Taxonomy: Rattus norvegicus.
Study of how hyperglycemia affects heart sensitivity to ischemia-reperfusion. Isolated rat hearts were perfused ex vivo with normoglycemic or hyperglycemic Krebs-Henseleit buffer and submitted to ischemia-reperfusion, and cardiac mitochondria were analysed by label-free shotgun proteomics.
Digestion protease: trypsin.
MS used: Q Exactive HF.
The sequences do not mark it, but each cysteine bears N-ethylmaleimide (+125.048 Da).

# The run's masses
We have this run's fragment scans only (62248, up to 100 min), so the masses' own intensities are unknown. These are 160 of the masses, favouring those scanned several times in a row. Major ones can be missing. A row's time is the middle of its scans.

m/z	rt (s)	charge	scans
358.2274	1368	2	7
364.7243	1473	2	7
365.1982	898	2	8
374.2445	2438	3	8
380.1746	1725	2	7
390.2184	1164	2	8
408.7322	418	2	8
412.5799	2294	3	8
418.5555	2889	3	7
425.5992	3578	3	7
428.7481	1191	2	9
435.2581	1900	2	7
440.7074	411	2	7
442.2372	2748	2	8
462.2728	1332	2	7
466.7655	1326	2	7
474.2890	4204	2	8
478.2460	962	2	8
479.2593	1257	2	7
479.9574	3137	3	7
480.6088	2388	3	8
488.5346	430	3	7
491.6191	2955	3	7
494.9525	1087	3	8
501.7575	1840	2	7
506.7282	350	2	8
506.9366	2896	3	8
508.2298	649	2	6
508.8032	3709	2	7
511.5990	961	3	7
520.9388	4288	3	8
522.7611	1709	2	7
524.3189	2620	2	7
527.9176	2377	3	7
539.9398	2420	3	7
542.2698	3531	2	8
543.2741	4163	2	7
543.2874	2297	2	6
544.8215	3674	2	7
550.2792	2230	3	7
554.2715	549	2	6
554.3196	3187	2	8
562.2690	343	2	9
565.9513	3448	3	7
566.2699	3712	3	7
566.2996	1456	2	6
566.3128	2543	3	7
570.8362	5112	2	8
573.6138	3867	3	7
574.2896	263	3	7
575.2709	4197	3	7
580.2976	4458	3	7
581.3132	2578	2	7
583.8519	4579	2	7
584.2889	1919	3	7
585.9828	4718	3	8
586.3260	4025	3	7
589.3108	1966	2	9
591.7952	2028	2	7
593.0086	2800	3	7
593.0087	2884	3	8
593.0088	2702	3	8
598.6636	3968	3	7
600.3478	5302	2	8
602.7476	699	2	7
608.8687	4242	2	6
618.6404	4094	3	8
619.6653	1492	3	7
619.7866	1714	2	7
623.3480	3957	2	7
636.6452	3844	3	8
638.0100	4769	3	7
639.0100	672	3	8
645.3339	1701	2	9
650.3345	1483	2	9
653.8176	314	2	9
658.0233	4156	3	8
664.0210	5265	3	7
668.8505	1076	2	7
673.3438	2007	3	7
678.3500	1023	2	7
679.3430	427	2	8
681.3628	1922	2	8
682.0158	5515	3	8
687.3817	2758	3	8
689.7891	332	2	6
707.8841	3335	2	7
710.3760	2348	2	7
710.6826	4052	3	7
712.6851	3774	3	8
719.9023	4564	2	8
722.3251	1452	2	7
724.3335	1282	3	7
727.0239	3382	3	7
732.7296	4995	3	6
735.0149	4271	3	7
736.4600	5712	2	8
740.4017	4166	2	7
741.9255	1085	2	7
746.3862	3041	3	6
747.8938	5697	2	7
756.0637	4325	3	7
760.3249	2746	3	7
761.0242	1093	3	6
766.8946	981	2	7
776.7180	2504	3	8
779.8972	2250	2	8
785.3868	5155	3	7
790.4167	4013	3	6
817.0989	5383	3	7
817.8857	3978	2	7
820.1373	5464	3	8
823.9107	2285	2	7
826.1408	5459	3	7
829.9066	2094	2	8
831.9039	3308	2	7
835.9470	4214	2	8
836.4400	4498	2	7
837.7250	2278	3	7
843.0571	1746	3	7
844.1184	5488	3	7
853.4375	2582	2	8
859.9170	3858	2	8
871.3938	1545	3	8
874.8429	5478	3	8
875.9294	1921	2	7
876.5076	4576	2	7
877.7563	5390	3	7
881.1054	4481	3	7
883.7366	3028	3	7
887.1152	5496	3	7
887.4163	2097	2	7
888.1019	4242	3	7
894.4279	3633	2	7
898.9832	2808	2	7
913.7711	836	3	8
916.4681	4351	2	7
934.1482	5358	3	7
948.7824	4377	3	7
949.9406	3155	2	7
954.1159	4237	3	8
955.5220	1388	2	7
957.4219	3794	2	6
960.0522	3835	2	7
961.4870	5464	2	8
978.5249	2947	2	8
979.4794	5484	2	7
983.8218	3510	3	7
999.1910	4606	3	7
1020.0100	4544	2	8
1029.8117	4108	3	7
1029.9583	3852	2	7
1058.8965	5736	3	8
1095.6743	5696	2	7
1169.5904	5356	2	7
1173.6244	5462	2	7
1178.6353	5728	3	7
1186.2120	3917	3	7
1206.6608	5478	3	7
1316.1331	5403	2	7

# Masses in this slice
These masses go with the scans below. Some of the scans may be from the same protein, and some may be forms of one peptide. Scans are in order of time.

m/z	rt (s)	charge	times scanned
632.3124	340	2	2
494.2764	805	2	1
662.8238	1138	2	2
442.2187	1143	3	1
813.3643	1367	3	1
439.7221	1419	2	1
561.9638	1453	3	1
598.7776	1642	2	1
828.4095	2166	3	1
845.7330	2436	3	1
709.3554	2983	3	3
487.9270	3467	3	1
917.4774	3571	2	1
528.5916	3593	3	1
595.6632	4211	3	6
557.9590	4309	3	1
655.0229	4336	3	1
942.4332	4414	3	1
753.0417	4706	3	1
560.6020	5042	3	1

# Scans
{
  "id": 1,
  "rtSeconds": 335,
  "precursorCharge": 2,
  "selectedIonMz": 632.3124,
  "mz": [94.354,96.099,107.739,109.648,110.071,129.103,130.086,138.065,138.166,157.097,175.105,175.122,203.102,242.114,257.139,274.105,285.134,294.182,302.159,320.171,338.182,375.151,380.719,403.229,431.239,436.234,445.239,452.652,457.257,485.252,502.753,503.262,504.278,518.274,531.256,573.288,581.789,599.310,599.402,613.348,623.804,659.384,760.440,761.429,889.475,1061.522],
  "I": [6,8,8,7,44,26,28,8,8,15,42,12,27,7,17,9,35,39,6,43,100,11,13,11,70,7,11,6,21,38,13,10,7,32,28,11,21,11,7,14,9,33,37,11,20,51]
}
Peak labels:
m/z 175.122: y1
m/z 403.229: y3
m/z 659.384: y6
m/z 760.440: y7
m/z 380.719: y7 2+
m/z 889.475: y8
m/z 445.239: y8 2+
m/z 502.753: y9 2+
m/z 1061.522: y10
m/z 581.789: y11 2+
m/z 203.102: b2
m/z 375.151: b4
m/z 436.234: y8-H2O 2+
m/z 242.114: b3-H2O
m/z 175.105: a2
m/z 623.804: parent-NH3 2+
m/z 274.105: internal TGD
Interpretation: TTGDETGAKVER (confidence 0.99)
Protein: Small ribosomal subunit protein eS1 (Rps3a, P49242)

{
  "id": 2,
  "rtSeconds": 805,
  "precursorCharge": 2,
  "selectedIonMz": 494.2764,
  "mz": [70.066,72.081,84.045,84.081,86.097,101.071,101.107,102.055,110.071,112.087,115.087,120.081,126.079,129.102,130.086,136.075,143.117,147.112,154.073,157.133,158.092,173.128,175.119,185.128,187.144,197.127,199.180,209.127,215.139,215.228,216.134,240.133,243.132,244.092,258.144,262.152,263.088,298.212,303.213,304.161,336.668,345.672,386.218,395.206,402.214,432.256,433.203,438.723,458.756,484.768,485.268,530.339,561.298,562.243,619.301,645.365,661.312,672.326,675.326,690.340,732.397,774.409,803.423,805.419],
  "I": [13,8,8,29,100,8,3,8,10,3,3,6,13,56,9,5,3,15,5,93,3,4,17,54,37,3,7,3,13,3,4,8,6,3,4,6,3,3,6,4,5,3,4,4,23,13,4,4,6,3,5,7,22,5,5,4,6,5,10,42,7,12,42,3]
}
Peak labels:
m/z 147.112: y1
m/z 303.213: y2
m/z 432.256: y3
m/z 561.298: y4
m/z 690.340: y5
m/z 345.672: y5 2+
m/z 803.423: y6
m/z 402.214: y6 2+
m/z 458.756: y7 2+
m/z 185.128: b2
m/z 298.212: b3
m/z 129.102: y1-H2O
m/z 130.086: y1-NH3
m/z 672.326: y5-H2O
m/z 336.668: y5-H2O 2+
m/z 157.133: a2
m/z 485.268: parent-H2O 2+
m/z 215.139: internal LE-CO
m/z 243.132: internal LE
m/z 84.045: immonium E-H2O
m/z 84.081: immonium K-NH3
m/z 86.097: immonium L/I
m/z 101.107: immonium K
m/z 102.055: immonium E
m/z 112.087: immonium R-NH3
Interpretation: ALLEEERK (confidence 0.99)
Protein: Sarcolemmal membrane-associated protein (Slmap, P0C219)

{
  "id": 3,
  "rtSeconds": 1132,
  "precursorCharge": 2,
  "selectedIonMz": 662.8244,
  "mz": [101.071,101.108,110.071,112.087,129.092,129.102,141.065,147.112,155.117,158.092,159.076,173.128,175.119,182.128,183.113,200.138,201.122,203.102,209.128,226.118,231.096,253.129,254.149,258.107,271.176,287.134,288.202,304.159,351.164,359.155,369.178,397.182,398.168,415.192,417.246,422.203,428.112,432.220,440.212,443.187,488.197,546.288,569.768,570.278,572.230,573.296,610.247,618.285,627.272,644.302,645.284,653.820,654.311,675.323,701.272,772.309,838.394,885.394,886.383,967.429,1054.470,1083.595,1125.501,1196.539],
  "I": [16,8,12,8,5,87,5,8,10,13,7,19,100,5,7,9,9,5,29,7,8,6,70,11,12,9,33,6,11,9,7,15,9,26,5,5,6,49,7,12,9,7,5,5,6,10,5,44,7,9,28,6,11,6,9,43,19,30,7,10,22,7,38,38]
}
Peak labels:
m/z 175.119: y1
m/z 288.202: y2
m/z 417.246: y3
m/z 546.288: y4
m/z 675.323: y5
m/z 838.394: y6
m/z 967.429: y7
m/z 1054.470: y8
m/z 1125.501: y9
m/z 1196.539: y10
m/z 200.138: b2
m/z 271.176: b3
m/z 158.092: y1-NH3
m/z 182.128: b2-H2O
m/z 183.113: b2-NH3
m/z 254.149: b3-NH3
m/z 101.108: a1
m/z 653.820: parent-H2O 2+
m/z 654.311: parent-NH3 2+
m/z 359.155: internal AASE
m/z 112.087: immonium R-NH3
Interpretation: KAASEYEEEIR (confidence 0.99)
Protein: Sarcolemmal membrane-associated protein (Slmap, P0C219)

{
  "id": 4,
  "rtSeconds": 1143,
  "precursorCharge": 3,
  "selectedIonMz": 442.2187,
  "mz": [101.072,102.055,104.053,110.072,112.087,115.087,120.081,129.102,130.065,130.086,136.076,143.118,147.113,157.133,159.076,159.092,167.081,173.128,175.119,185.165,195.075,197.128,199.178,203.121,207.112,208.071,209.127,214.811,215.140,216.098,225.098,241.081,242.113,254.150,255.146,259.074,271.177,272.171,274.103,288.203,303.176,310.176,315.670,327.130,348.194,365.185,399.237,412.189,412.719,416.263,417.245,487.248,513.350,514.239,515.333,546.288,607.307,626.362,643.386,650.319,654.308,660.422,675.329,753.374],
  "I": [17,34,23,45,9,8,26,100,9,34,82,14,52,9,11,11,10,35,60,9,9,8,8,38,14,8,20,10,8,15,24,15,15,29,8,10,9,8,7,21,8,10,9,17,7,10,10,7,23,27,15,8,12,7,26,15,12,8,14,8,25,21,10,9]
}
The same neutral mass as scan 3, in a different charge state and at about the same time. Shared peaks include scan 3's b3, y1, y2, y3, y4 and y5.
Peak labels:
m/z 175.119: y1
m/z 288.203: y2
m/z 417.245: y3
m/z 209.127: y3 2+
m/z 546.288: y4
m/z 675.329: y5
m/z 271.177: b3
m/z 487.248: b5
m/z 650.319: b6
m/z 399.237: y3-H2O
m/z 254.150: b3-NH3
m/z 102.055: immonium E
m/z 112.087: immonium R-NH3
m/z 136.076: immonium Y
Interpretation: KAASEYEEEIR (confidence 0.99)
Protein: Sarcolemmal membrane-associated protein (Slmap, P0C219)

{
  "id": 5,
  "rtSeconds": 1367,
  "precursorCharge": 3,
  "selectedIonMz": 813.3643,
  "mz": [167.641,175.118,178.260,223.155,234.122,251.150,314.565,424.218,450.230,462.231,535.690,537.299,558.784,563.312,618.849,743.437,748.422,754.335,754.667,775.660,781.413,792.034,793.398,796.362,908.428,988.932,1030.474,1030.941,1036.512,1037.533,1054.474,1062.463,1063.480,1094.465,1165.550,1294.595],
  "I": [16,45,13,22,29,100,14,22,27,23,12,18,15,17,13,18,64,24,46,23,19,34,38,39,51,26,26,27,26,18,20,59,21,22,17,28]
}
Peak labels:
m/z 175.118: y1
m/z 450.230: y4
m/z 563.312: y5
m/z 793.398: y7
m/z 908.428: y8
m/z 1036.512: y9
m/z 1165.550: y10
m/z 1294.595: y11
m/z 1094.465: y18 2+
m/z 251.150: b2
m/z 1062.463: y18-CH4SO 2+
m/z 223.155: a2
Interpretation: LHM(ox)DM(ox)ENLQEEKDTEISSTR (confidence 0.90)
Protein: Sarcolemmal membrane-associated protein (Slmap, P0C219)

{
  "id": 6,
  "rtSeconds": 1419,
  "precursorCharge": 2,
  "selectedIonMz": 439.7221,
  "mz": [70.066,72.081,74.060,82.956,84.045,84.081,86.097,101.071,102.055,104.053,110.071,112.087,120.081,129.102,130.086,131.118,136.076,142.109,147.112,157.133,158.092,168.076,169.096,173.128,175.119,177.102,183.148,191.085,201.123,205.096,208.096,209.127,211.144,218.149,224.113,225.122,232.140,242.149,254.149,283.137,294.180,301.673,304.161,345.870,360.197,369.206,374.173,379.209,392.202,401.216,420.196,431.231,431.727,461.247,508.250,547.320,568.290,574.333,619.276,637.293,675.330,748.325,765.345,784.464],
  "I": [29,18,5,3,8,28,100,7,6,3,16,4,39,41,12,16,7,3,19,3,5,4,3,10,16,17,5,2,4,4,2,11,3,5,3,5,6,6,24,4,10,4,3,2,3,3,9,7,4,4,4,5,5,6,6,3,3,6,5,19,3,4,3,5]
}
Peak labels:
m/z 175.119: y1
m/z 232.140: y2
m/z 379.209: y3
m/z 508.250: y4
m/z 637.293: y5
m/z 765.345: y6
m/z 242.149: b2
m/z 158.092: y1-NH3
m/z 619.276: y5-H2O
m/z 748.325: y6-NH3
m/z 374.173: y6-H2O 2+
m/z 225.122: b2-NH3
m/z 84.045: immonium E-H2O
m/z 86.097: immonium L/I
m/z 101.071: immonium Q
m/z 102.055: immonium E
m/z 112.087: immonium R-NH3
m/z 120.081: immonium F
Interpretation: LQEEFGR (confidence 0.99)
Protein: Coiled-coil domain-containing protein 141 (Ccdc141, D3ZEY0)

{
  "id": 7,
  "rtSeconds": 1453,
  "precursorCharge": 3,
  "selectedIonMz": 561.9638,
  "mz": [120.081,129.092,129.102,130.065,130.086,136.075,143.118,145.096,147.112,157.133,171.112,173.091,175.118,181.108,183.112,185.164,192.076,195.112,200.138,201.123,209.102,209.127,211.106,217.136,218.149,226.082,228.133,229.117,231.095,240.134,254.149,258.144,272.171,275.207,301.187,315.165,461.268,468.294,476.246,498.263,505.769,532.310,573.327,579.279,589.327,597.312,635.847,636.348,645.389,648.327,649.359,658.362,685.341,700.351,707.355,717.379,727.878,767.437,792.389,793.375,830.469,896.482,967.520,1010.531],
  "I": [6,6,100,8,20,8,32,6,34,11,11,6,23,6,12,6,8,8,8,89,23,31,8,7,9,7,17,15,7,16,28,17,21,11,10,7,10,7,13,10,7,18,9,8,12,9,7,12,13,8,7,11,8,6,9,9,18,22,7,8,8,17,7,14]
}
Peak labels:
m/z 147.112: y1
m/z 195.112: y3 2+
m/z 476.246: y4
m/z 589.327: y5
m/z 717.379: y6
m/z 830.469: y7
m/z 967.520: y8
m/z 727.878: y12 2+
m/z 229.117: b2
m/z 129.102: y1-H2O
m/z 130.086: y1-NH3
m/z 258.144: y2-NH3
m/z 700.351: y6-NH3
m/z 211.106: b2-H2O
m/z 201.123: a2
m/z 315.165: internal LSN
Interpretation: DLTEKEHLQLSNQK via the M+1 peak (confidence 0.99)
Protein: Coiled-coil domain-containing protein 141 (Ccdc141, D3ZEY0)

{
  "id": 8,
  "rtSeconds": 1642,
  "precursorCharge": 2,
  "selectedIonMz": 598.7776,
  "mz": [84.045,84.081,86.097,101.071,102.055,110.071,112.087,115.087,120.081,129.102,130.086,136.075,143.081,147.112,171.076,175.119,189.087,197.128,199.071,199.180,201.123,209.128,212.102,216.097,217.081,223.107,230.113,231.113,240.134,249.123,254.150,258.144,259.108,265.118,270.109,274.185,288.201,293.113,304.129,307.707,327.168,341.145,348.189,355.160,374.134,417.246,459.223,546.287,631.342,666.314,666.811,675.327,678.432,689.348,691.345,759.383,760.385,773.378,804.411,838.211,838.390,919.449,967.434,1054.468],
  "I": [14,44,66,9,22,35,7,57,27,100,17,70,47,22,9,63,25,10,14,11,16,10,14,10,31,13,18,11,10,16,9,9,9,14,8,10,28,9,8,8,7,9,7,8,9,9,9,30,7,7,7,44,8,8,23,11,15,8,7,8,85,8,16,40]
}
Against scan 3, this peptide measures about 128.09 Da lighter. Shared peaks include scan 3's y1, y2, y3, y4, y5, y6, y7 and y8. Moved by the same mass: scan 3's b3 to 143.081 (b2 here).
Peak labels:
m/z 175.119: y1
m/z 288.201: y2
m/z 417.246: y3
m/z 546.287: y4
m/z 675.327: y5
m/z 838.390: y6
m/z 967.434: y7
m/z 1054.468: y8
m/z 143.081: b2
m/z 230.113: b3
m/z 212.102: b3-H2O
m/z 341.145: b4-H2O
m/z 115.087: a2
m/z 189.087: internal SE-CO
m/z 199.071: internal SE-H2O
m/z 217.081: internal SE
m/z 265.118: internal EY-CO
m/z 293.113: internal EY
m/z 84.045: immonium E-H2O
m/z 86.097: immonium L/I
m/z 102.055: immonium E
m/z 112.087: immonium R-NH3
m/z 136.075: immonium Y
Interpretation: AASEYEEEIR (confidence 0.99)
Protein: Sarcolemmal membrane-associated protein (Slmap, P0C219)

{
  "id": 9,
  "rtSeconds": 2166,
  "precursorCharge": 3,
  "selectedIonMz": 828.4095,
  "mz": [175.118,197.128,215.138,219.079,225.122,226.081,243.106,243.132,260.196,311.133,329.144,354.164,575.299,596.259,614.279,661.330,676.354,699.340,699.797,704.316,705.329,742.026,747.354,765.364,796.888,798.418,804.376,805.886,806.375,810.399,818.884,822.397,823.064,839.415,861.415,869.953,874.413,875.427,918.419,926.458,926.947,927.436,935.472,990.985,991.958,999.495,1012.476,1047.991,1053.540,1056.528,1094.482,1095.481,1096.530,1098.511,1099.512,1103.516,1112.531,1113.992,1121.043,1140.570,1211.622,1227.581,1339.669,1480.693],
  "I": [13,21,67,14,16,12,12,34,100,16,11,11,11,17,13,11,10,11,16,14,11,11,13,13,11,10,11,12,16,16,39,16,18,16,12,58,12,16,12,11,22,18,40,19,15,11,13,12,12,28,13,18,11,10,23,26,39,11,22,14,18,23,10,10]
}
Peak labels:
m/z 260.196: y2
m/z 575.299: y5
m/z 869.953: y15 2+
m/z 935.472: y16 2+
m/z 999.495: y17 2+
m/z 1056.528: y18 2+
m/z 1121.043: y19 2+
m/z 243.132: b2
m/z 614.279: b5
m/z 1112.531: b19 2+
m/z 926.458: y16-H2O 2+
m/z 926.947: y16-NH3 2+
m/z 990.985: y17-NH3 2+
m/z 1047.991: y18-NH3 2+
m/z 225.122: b2-H2O
m/z 354.164: b3-H2O
m/z 596.259: b5-H2O
m/z 810.399: b14-H2O 2+
m/z 1103.516: b19-H2O 2+
m/z 215.138: a2
m/z 822.397: parent-H2O 3+
m/z 243.106: internal NQ
Interpretation: ELENQMGSLKEQHLRDEADLK (confidence 0.90)
Protein: Sarcolemmal membrane-associated protein (Slmap, P0C219)

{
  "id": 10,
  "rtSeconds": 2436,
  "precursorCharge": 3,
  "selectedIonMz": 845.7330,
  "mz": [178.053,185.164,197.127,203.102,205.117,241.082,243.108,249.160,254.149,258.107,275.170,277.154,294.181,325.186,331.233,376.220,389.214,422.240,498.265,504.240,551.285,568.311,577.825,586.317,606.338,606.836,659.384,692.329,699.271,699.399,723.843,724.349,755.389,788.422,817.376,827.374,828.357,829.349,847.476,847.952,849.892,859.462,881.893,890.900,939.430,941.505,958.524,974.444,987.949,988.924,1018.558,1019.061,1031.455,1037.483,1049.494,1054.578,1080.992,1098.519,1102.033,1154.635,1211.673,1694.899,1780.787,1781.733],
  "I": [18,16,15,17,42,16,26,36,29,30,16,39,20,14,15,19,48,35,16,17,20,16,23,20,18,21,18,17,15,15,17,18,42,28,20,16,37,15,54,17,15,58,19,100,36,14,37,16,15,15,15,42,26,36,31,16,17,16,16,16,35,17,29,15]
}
Peak labels:
m/z 205.117: y2
m/z 755.389: y7
m/z 723.843: y13 2+
m/z 203.102: b2
m/z 1780.787: b17
m/z 890.900: b17 2+
m/z 939.430: b18 2+
m/z 987.949: b19 2+
m/z 1037.483: b20 2+
m/z 817.376: b16-H2O 2+
m/z 881.893: b17-H2O 2+
m/z 294.181: internal PPV
m/z 325.186: internal PVQ
m/z 422.240: internal PPVQ
m/z 724.349: y13 2+ 13C
Interpretation: TTGDETGAKVERADGYEPPVQESV (confidence 0.90)
Protein: Small ribosomal subunit protein eS1 (Rps3a, P49242)
Probable second peptide in the scan: AINQAGVGKPSDLAGPVVAETRPGTK, 3+, precursor 845.13. Ions: b5 498.265, y6 659.384, y7 788.422, y8 859.462, y9 958.524, y12 1211.673, y17 1694.899

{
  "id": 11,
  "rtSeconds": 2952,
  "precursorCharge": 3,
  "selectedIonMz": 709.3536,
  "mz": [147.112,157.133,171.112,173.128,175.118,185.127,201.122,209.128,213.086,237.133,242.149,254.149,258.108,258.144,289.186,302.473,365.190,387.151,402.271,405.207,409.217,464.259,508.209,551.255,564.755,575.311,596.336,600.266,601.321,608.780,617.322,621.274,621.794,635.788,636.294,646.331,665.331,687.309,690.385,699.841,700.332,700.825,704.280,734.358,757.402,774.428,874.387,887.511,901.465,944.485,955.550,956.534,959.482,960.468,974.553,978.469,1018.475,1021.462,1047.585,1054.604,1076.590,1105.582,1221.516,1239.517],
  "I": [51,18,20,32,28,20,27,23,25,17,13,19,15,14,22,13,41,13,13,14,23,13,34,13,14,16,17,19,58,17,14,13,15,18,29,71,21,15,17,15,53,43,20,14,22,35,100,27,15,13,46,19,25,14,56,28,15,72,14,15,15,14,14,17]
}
Peak labels:
m/z 147.112: y1
m/z 774.428: y6
m/z 887.511: y7
m/z 974.553: y8
m/z 1105.582: y9
m/z 978.469: y16 2+
m/z 171.112: b2
m/z 258.144: b3
m/z 874.387: b8
m/z 1021.462: b9
m/z 1239.517: b11
m/z 757.402: y6-NH3
m/z 956.534: y8-H2O
m/z 1221.516: b11-H2O
m/z 387.151: internal QEE
Interpretation: AVSERDTDFMSLQEELKK (confidence 0.90)
Protein: Sarcolemmal membrane-associated protein (Slmap, P0C219)

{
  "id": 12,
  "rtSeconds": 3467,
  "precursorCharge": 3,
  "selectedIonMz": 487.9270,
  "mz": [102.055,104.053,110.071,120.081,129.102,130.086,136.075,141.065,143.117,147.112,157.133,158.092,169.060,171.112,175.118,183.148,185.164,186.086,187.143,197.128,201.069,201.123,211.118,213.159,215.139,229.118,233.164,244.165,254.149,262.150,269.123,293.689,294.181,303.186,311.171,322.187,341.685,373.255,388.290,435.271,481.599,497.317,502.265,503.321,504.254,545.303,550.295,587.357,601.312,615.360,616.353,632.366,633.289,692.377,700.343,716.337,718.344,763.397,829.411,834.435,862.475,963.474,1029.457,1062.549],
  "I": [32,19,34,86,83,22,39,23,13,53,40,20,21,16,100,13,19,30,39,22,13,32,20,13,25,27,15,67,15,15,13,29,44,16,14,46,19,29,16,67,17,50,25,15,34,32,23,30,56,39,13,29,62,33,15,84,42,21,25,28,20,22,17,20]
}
Peak labels:
m/z 147.112: y1
m/z 388.290: y3
m/z 503.321: y4
m/z 632.366: y5
m/z 763.397: y6
m/z 834.435: y7
m/z 963.474: y8
m/z 1062.549: y9
m/z 186.086: b2
m/z 129.102: y1-H2O
m/z 130.086: y1-NH3
m/z 169.060: b2-NH3
m/z 269.123: b3-H2O
m/z 158.092: a2
m/z 102.055: immonium E
m/z 104.053: immonium M
Interpretation: ANTLVEAMEDLKK (confidence 0.99)
Protein: Coiled-coil domain-containing protein 141 (Ccdc141, D3ZEY0)

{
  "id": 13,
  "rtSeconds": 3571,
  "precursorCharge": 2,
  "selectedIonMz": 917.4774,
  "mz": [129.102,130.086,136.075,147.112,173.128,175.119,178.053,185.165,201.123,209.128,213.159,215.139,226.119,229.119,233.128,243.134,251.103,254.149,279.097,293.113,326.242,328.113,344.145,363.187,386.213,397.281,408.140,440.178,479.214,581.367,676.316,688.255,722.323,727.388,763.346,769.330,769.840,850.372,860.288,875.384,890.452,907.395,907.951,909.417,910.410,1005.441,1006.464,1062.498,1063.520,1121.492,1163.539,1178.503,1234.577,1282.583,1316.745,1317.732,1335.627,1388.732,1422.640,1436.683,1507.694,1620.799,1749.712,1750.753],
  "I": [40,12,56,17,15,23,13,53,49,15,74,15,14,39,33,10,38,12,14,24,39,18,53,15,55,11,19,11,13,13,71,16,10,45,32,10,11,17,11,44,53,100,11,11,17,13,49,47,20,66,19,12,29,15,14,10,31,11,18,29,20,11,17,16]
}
Peak labels:
m/z 147.112: y1
m/z 363.187: y3
m/z 676.316: y6
m/z 763.346: y7
m/z 850.372: y8
m/z 907.395: y9
m/z 1006.464: y10
m/z 1121.492: y11
m/z 1234.577: y12
m/z 1335.627: y13
m/z 1436.683: y14
m/z 1507.694: y15
m/z 1620.799: y16
m/z 213.159: b2
m/z 326.242: b3
m/z 397.281: b4
m/z 129.102: y1-H2O
m/z 130.086: y1-NH3
m/z 581.367: b6-H2O
m/z 185.165: a2
m/z 201.123: internal LD-CO
m/z 215.139: internal TL
m/z 229.119: internal LD
Interpretation: LVLATTLDVGSSPSESEK via the M+1 peak (confidence 0.99)
Protein: Coiled-coil domain-containing protein 141 (Ccdc141, D3ZEY0)

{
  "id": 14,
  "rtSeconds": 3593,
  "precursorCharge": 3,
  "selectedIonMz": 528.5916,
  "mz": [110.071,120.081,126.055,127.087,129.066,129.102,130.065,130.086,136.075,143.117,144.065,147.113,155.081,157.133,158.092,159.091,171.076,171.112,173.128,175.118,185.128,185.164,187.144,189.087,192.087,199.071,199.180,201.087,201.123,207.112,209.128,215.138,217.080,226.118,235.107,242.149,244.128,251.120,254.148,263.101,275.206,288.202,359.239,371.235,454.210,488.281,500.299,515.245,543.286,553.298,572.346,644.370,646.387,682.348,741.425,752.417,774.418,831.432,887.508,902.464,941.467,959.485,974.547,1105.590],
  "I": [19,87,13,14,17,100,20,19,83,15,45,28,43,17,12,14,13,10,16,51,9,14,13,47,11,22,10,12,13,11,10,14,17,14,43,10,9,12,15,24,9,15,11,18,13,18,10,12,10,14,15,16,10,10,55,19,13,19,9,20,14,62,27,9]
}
Relative to scan 11, the neutral mass is about 542.29 Da lighter. Recurring here: scan 11's y1, y7, y8 and y9.
Peak labels:
m/z 147.113: y1
m/z 275.206: y2
m/z 887.508: y7
m/z 974.547: y8
m/z 1105.590: y9
m/z 553.298: y9 2+
m/z 217.080: b2
m/z 129.102: y1-H2O
m/z 130.086: y1-NH3
m/z 500.299: y4-NH3
m/z 199.071: b2-H2O
m/z 189.087: a2
m/z 120.081: immonium F
Interpretation: DTDFMSLQEELKK (confidence 0.99)
Protein: Sarcolemmal membrane-associated protein (Slmap, P0C219)

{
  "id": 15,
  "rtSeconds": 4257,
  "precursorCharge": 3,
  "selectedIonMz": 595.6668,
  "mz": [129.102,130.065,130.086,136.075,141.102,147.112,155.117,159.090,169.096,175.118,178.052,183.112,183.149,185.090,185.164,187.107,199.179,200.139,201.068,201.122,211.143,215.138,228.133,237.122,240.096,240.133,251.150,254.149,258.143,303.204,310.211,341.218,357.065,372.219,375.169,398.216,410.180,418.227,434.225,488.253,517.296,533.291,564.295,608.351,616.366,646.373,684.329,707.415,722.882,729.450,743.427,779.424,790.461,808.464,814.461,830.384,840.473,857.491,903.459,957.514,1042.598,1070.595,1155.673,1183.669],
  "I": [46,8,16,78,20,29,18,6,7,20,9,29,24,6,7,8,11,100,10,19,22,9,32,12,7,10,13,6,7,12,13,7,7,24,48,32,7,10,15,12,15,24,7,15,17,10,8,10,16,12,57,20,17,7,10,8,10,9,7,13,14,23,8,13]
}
Peak labels:
m/z 147.112: y1
m/z 434.225: y4
m/z 533.291: y5
m/z 646.373: y6
m/z 743.427: y7
m/z 372.219: y7 2+
m/z 814.461: y8
m/z 251.150: b2
m/z 398.216: b3
m/z 608.351: b5
m/z 707.415: b6
m/z 808.464: b7
m/z 129.102: y1-H2O
m/z 130.086: y1-NH3
m/z 258.143: y2-H2O
m/z 790.461: b7-H2O
m/z 310.211: internal PLV
m/z 136.075: immonium Y
Interpretation: IHFPLVTYAPIVSAEK (confidence 0.99)
Protein: Tubulin alpha-8 chain (Tuba8, Q6AY56)

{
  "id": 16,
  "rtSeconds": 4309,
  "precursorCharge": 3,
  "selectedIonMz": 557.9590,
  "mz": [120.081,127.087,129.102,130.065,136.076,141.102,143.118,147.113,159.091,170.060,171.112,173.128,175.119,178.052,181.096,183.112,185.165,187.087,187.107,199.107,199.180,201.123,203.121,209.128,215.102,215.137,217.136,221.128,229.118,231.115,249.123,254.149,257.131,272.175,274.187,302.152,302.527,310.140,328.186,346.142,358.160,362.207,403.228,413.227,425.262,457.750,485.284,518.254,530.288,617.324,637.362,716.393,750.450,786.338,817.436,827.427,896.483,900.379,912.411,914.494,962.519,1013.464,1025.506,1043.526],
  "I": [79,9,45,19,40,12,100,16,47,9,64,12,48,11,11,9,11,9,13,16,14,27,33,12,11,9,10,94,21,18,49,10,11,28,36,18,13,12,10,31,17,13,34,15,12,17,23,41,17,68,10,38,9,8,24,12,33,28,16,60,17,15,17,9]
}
Peak labels:
m/z 175.119: y1
m/z 274.187: y2
m/z 403.228: y3
m/z 518.254: y4
m/z 617.324: y5
m/z 716.393: y6
m/z 817.436: y7
m/z 914.494: y8
m/z 457.750: y8 2+
m/z 1043.526: y9
m/z 171.112: b2
m/z 302.152: b3
m/z 896.483: y8-H2O
m/z 143.118: a2
m/z 328.186: internal VDL
m/z 346.142: internal MVD
m/z 358.160: internal DLE
Interpretation: AVMVDLEPTVVDEVR (confidence 0.99)
Protein: Tubulin alpha-8 chain (Tuba8, Q6AY56)

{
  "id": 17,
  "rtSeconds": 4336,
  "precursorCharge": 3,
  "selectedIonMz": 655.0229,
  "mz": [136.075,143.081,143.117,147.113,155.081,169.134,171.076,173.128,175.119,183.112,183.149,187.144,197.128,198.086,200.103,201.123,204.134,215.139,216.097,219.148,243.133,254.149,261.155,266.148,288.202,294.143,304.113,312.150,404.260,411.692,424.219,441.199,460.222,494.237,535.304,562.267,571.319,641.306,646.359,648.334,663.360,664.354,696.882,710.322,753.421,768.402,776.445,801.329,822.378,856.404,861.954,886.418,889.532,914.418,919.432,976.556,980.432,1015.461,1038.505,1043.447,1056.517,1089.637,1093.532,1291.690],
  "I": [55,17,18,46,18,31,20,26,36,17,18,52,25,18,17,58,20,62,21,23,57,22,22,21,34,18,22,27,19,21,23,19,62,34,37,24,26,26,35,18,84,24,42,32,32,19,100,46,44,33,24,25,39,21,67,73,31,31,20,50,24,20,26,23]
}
Peak labels:
m/z 147.113: y1
m/z 404.260: y3
m/z 535.304: y4
m/z 663.360: y5
m/z 776.445: y6
m/z 889.532: y7
m/z 976.556: y8
m/z 1089.637: y9
m/z 1291.690: y11
m/z 646.359: y11 2+
m/z 696.882: y12 2+
m/z 753.421: y13 2+
m/z 216.097: b2
m/z 571.319: b5
m/z 198.086: b2-H2O
m/z 312.150: b3-NH3
m/z 441.199: b4-NH3
m/z 856.404: b8-H2O
m/z 1056.517: b10-H2O
m/z 304.113: internal TSD
Interpretation: QSLELTSDLSILQMTRK (confidence 0.99)
Protein: Sarcolemmal membrane-associated protein (Slmap, P0C219)

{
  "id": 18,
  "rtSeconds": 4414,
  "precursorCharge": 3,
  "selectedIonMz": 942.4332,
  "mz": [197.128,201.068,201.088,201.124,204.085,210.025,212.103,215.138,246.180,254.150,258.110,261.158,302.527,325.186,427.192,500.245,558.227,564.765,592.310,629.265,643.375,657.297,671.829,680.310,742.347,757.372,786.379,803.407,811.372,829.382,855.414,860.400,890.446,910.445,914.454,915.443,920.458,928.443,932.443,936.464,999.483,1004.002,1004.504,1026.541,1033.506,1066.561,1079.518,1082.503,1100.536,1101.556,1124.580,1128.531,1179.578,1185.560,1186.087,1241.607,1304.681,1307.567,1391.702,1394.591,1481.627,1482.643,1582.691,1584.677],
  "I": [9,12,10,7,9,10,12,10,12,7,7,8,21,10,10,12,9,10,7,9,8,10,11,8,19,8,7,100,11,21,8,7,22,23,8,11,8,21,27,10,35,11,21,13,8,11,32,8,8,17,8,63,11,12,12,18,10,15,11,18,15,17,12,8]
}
Peak labels:
m/z 246.180: y2
m/z 592.310: y5
m/z 803.407: y7
m/z 932.443: y8
m/z 1079.518: y9
m/z 1307.567: y10
m/z 1394.591: y11
m/z 1481.627: y12
m/z 1582.691: y13
m/z 629.265: b5
m/z 742.347: b6
m/z 829.382: b7
m/z 928.443: b8
m/z 999.483: b9
m/z 500.245: b9 2+
m/z 1128.531: b10
m/z 564.765: b10 2+
m/z 1241.607: b11
m/z 671.829: b12 2+
m/z 786.379: y7-NH3
m/z 811.372: b7-H2O
m/z 910.445: b8-H2O
m/z 1100.536: a10
m/z 197.128: internal IT-H2O
m/z 201.124: internal LS
m/z 212.103: internal PN
m/z 215.138: internal IT
m/z 427.192: internal PNSQ
m/z 558.227: internal YHEQ
m/z 657.297: internal PNSQMV
m/z 1482.643: y12 13C
Interpretation: AYHEQLSVAEITSSCFEPNSQMVK via the M+2 peak (confidence 0.99)
Protein: Tubulin alpha-8 chain (Tuba8, Q6AY56)

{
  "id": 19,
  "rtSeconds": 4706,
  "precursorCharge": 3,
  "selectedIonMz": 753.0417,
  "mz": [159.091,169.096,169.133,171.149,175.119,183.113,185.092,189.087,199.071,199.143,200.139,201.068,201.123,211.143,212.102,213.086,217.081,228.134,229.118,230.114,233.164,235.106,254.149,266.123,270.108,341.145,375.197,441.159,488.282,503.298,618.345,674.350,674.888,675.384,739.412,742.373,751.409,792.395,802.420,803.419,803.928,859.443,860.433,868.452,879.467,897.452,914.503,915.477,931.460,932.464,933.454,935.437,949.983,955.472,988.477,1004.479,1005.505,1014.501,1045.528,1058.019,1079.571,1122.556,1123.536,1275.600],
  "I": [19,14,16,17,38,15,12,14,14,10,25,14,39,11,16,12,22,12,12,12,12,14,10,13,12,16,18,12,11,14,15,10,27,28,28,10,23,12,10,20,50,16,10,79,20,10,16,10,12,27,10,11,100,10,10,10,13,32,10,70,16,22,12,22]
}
Peak labels:
m/z 175.119: y1
m/z 751.409: y6
m/z 879.467: y7
m/z 618.345: y10 2+
m/z 674.888: y11 2+
m/z 739.412: y12 2+
m/z 803.928: y13 2+
m/z 868.452: y14 2+
m/z 949.983: y15 2+
m/z 1014.501: y16 2+
m/z 1058.019: y17 2+
m/z 230.114: b3
m/z 859.443: y14-H2O 2+
m/z 1005.505: y16-H2O 2+
m/z 212.102: b3-H2O
m/z 341.145: b4-H2O
m/z 183.113: internal SL-H2O
m/z 189.087: internal ST
m/z 199.071: internal SE-H2O
m/z 201.123: internal SL
m/z 217.081: internal SE
m/z 675.384: y11 2+ 13C
Interpretation: AASEYEEEIRSLQSTFQLR (confidence 0.99)
Protein: Sarcolemmal membrane-associated protein (Slmap, P0C219)

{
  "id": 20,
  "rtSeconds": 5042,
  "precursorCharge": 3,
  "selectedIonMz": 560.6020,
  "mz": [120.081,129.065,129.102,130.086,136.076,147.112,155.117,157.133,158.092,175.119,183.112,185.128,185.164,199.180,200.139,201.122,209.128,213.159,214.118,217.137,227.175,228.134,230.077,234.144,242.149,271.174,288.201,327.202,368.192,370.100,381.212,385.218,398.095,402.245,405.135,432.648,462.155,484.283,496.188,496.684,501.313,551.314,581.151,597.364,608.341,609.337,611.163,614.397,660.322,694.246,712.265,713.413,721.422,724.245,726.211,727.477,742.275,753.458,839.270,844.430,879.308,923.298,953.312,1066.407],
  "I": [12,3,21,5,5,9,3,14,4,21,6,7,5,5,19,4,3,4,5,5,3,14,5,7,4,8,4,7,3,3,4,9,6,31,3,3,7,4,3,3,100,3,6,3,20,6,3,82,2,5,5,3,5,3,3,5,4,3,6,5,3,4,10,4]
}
Peak labels: none made
Interpretation: not identified

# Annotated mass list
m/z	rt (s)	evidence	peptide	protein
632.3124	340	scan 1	TTGDETGAKVER	Rps3a
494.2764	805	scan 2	ALLEEERK	Slmap
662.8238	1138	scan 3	KAASEYEEEIR	Slmap
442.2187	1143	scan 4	KAASEYEEEIR	Slmap
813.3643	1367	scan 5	LHM(ox)DM(ox)ENLQEEKDTEISSTR	Slmap
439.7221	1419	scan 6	LQEEFGR	Ccdc141
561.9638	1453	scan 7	DLTEKEHLQLSNQK via the M+1 peak	Ccdc141
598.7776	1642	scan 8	AASEYEEEIR	Slmap
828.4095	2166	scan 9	ELENQMGSLKEQHLRDEADLK	Slmap
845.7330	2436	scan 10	TTGDETGAKVERADGYEPPVQESV	Rps3a
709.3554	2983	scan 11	AVSERDTDFMSLQEELKK	Slmap
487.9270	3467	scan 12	ANTLVEAMEDLKK	Ccdc141
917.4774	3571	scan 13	LVLATTLDVGSSPSESEK via the M+1 peak	Ccdc141
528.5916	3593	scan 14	DTDFMSLQEELKK	Slmap
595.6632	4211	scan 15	IHFPLVTYAPIVSAEK	Tuba8
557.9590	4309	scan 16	AVMVDLEPTVVDEVR	Tuba8
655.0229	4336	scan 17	QSLELTSDLSILQMTRK	Slmap
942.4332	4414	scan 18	AYHEQLSVAEITSSCFEPNSQMVK via the M+2 peak	Tuba8
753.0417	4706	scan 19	AASEYEEEIRSLQSTFQLR	Slmap
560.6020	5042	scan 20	unknown	-

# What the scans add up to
- Scans 1 and 10: 2 peptides of Small ribosomal subunit protein eS1 (Rps3a, P49242). These scans cover residues 241-264 of its 264 residues.
- Scans 2, 3, 4, 5, 8, 9, 11, 14, 17 and 19: 9 peptides of Sarcolemmal membrane-associated protein (Slmap, P0C219). These scans cover residues 552-559, 583-602, 622-639, 649-668 and 730-767 of its 858 residues.
- Scans 6, 7, 12 and 13: 4 peptides of Coiled-coil domain-containing protein 141 (Ccdc141, D3ZEY0). These scans cover residues 320-333, 337-343, 479-496 and 980-992 of its 1530 residues.
- Scans 15, 16 and 18: 3 peptides of Tubulin alpha-8 chain (Tuba8, Q6AY56). These scans cover residues 65-79 and 265-304 of its 449 residues.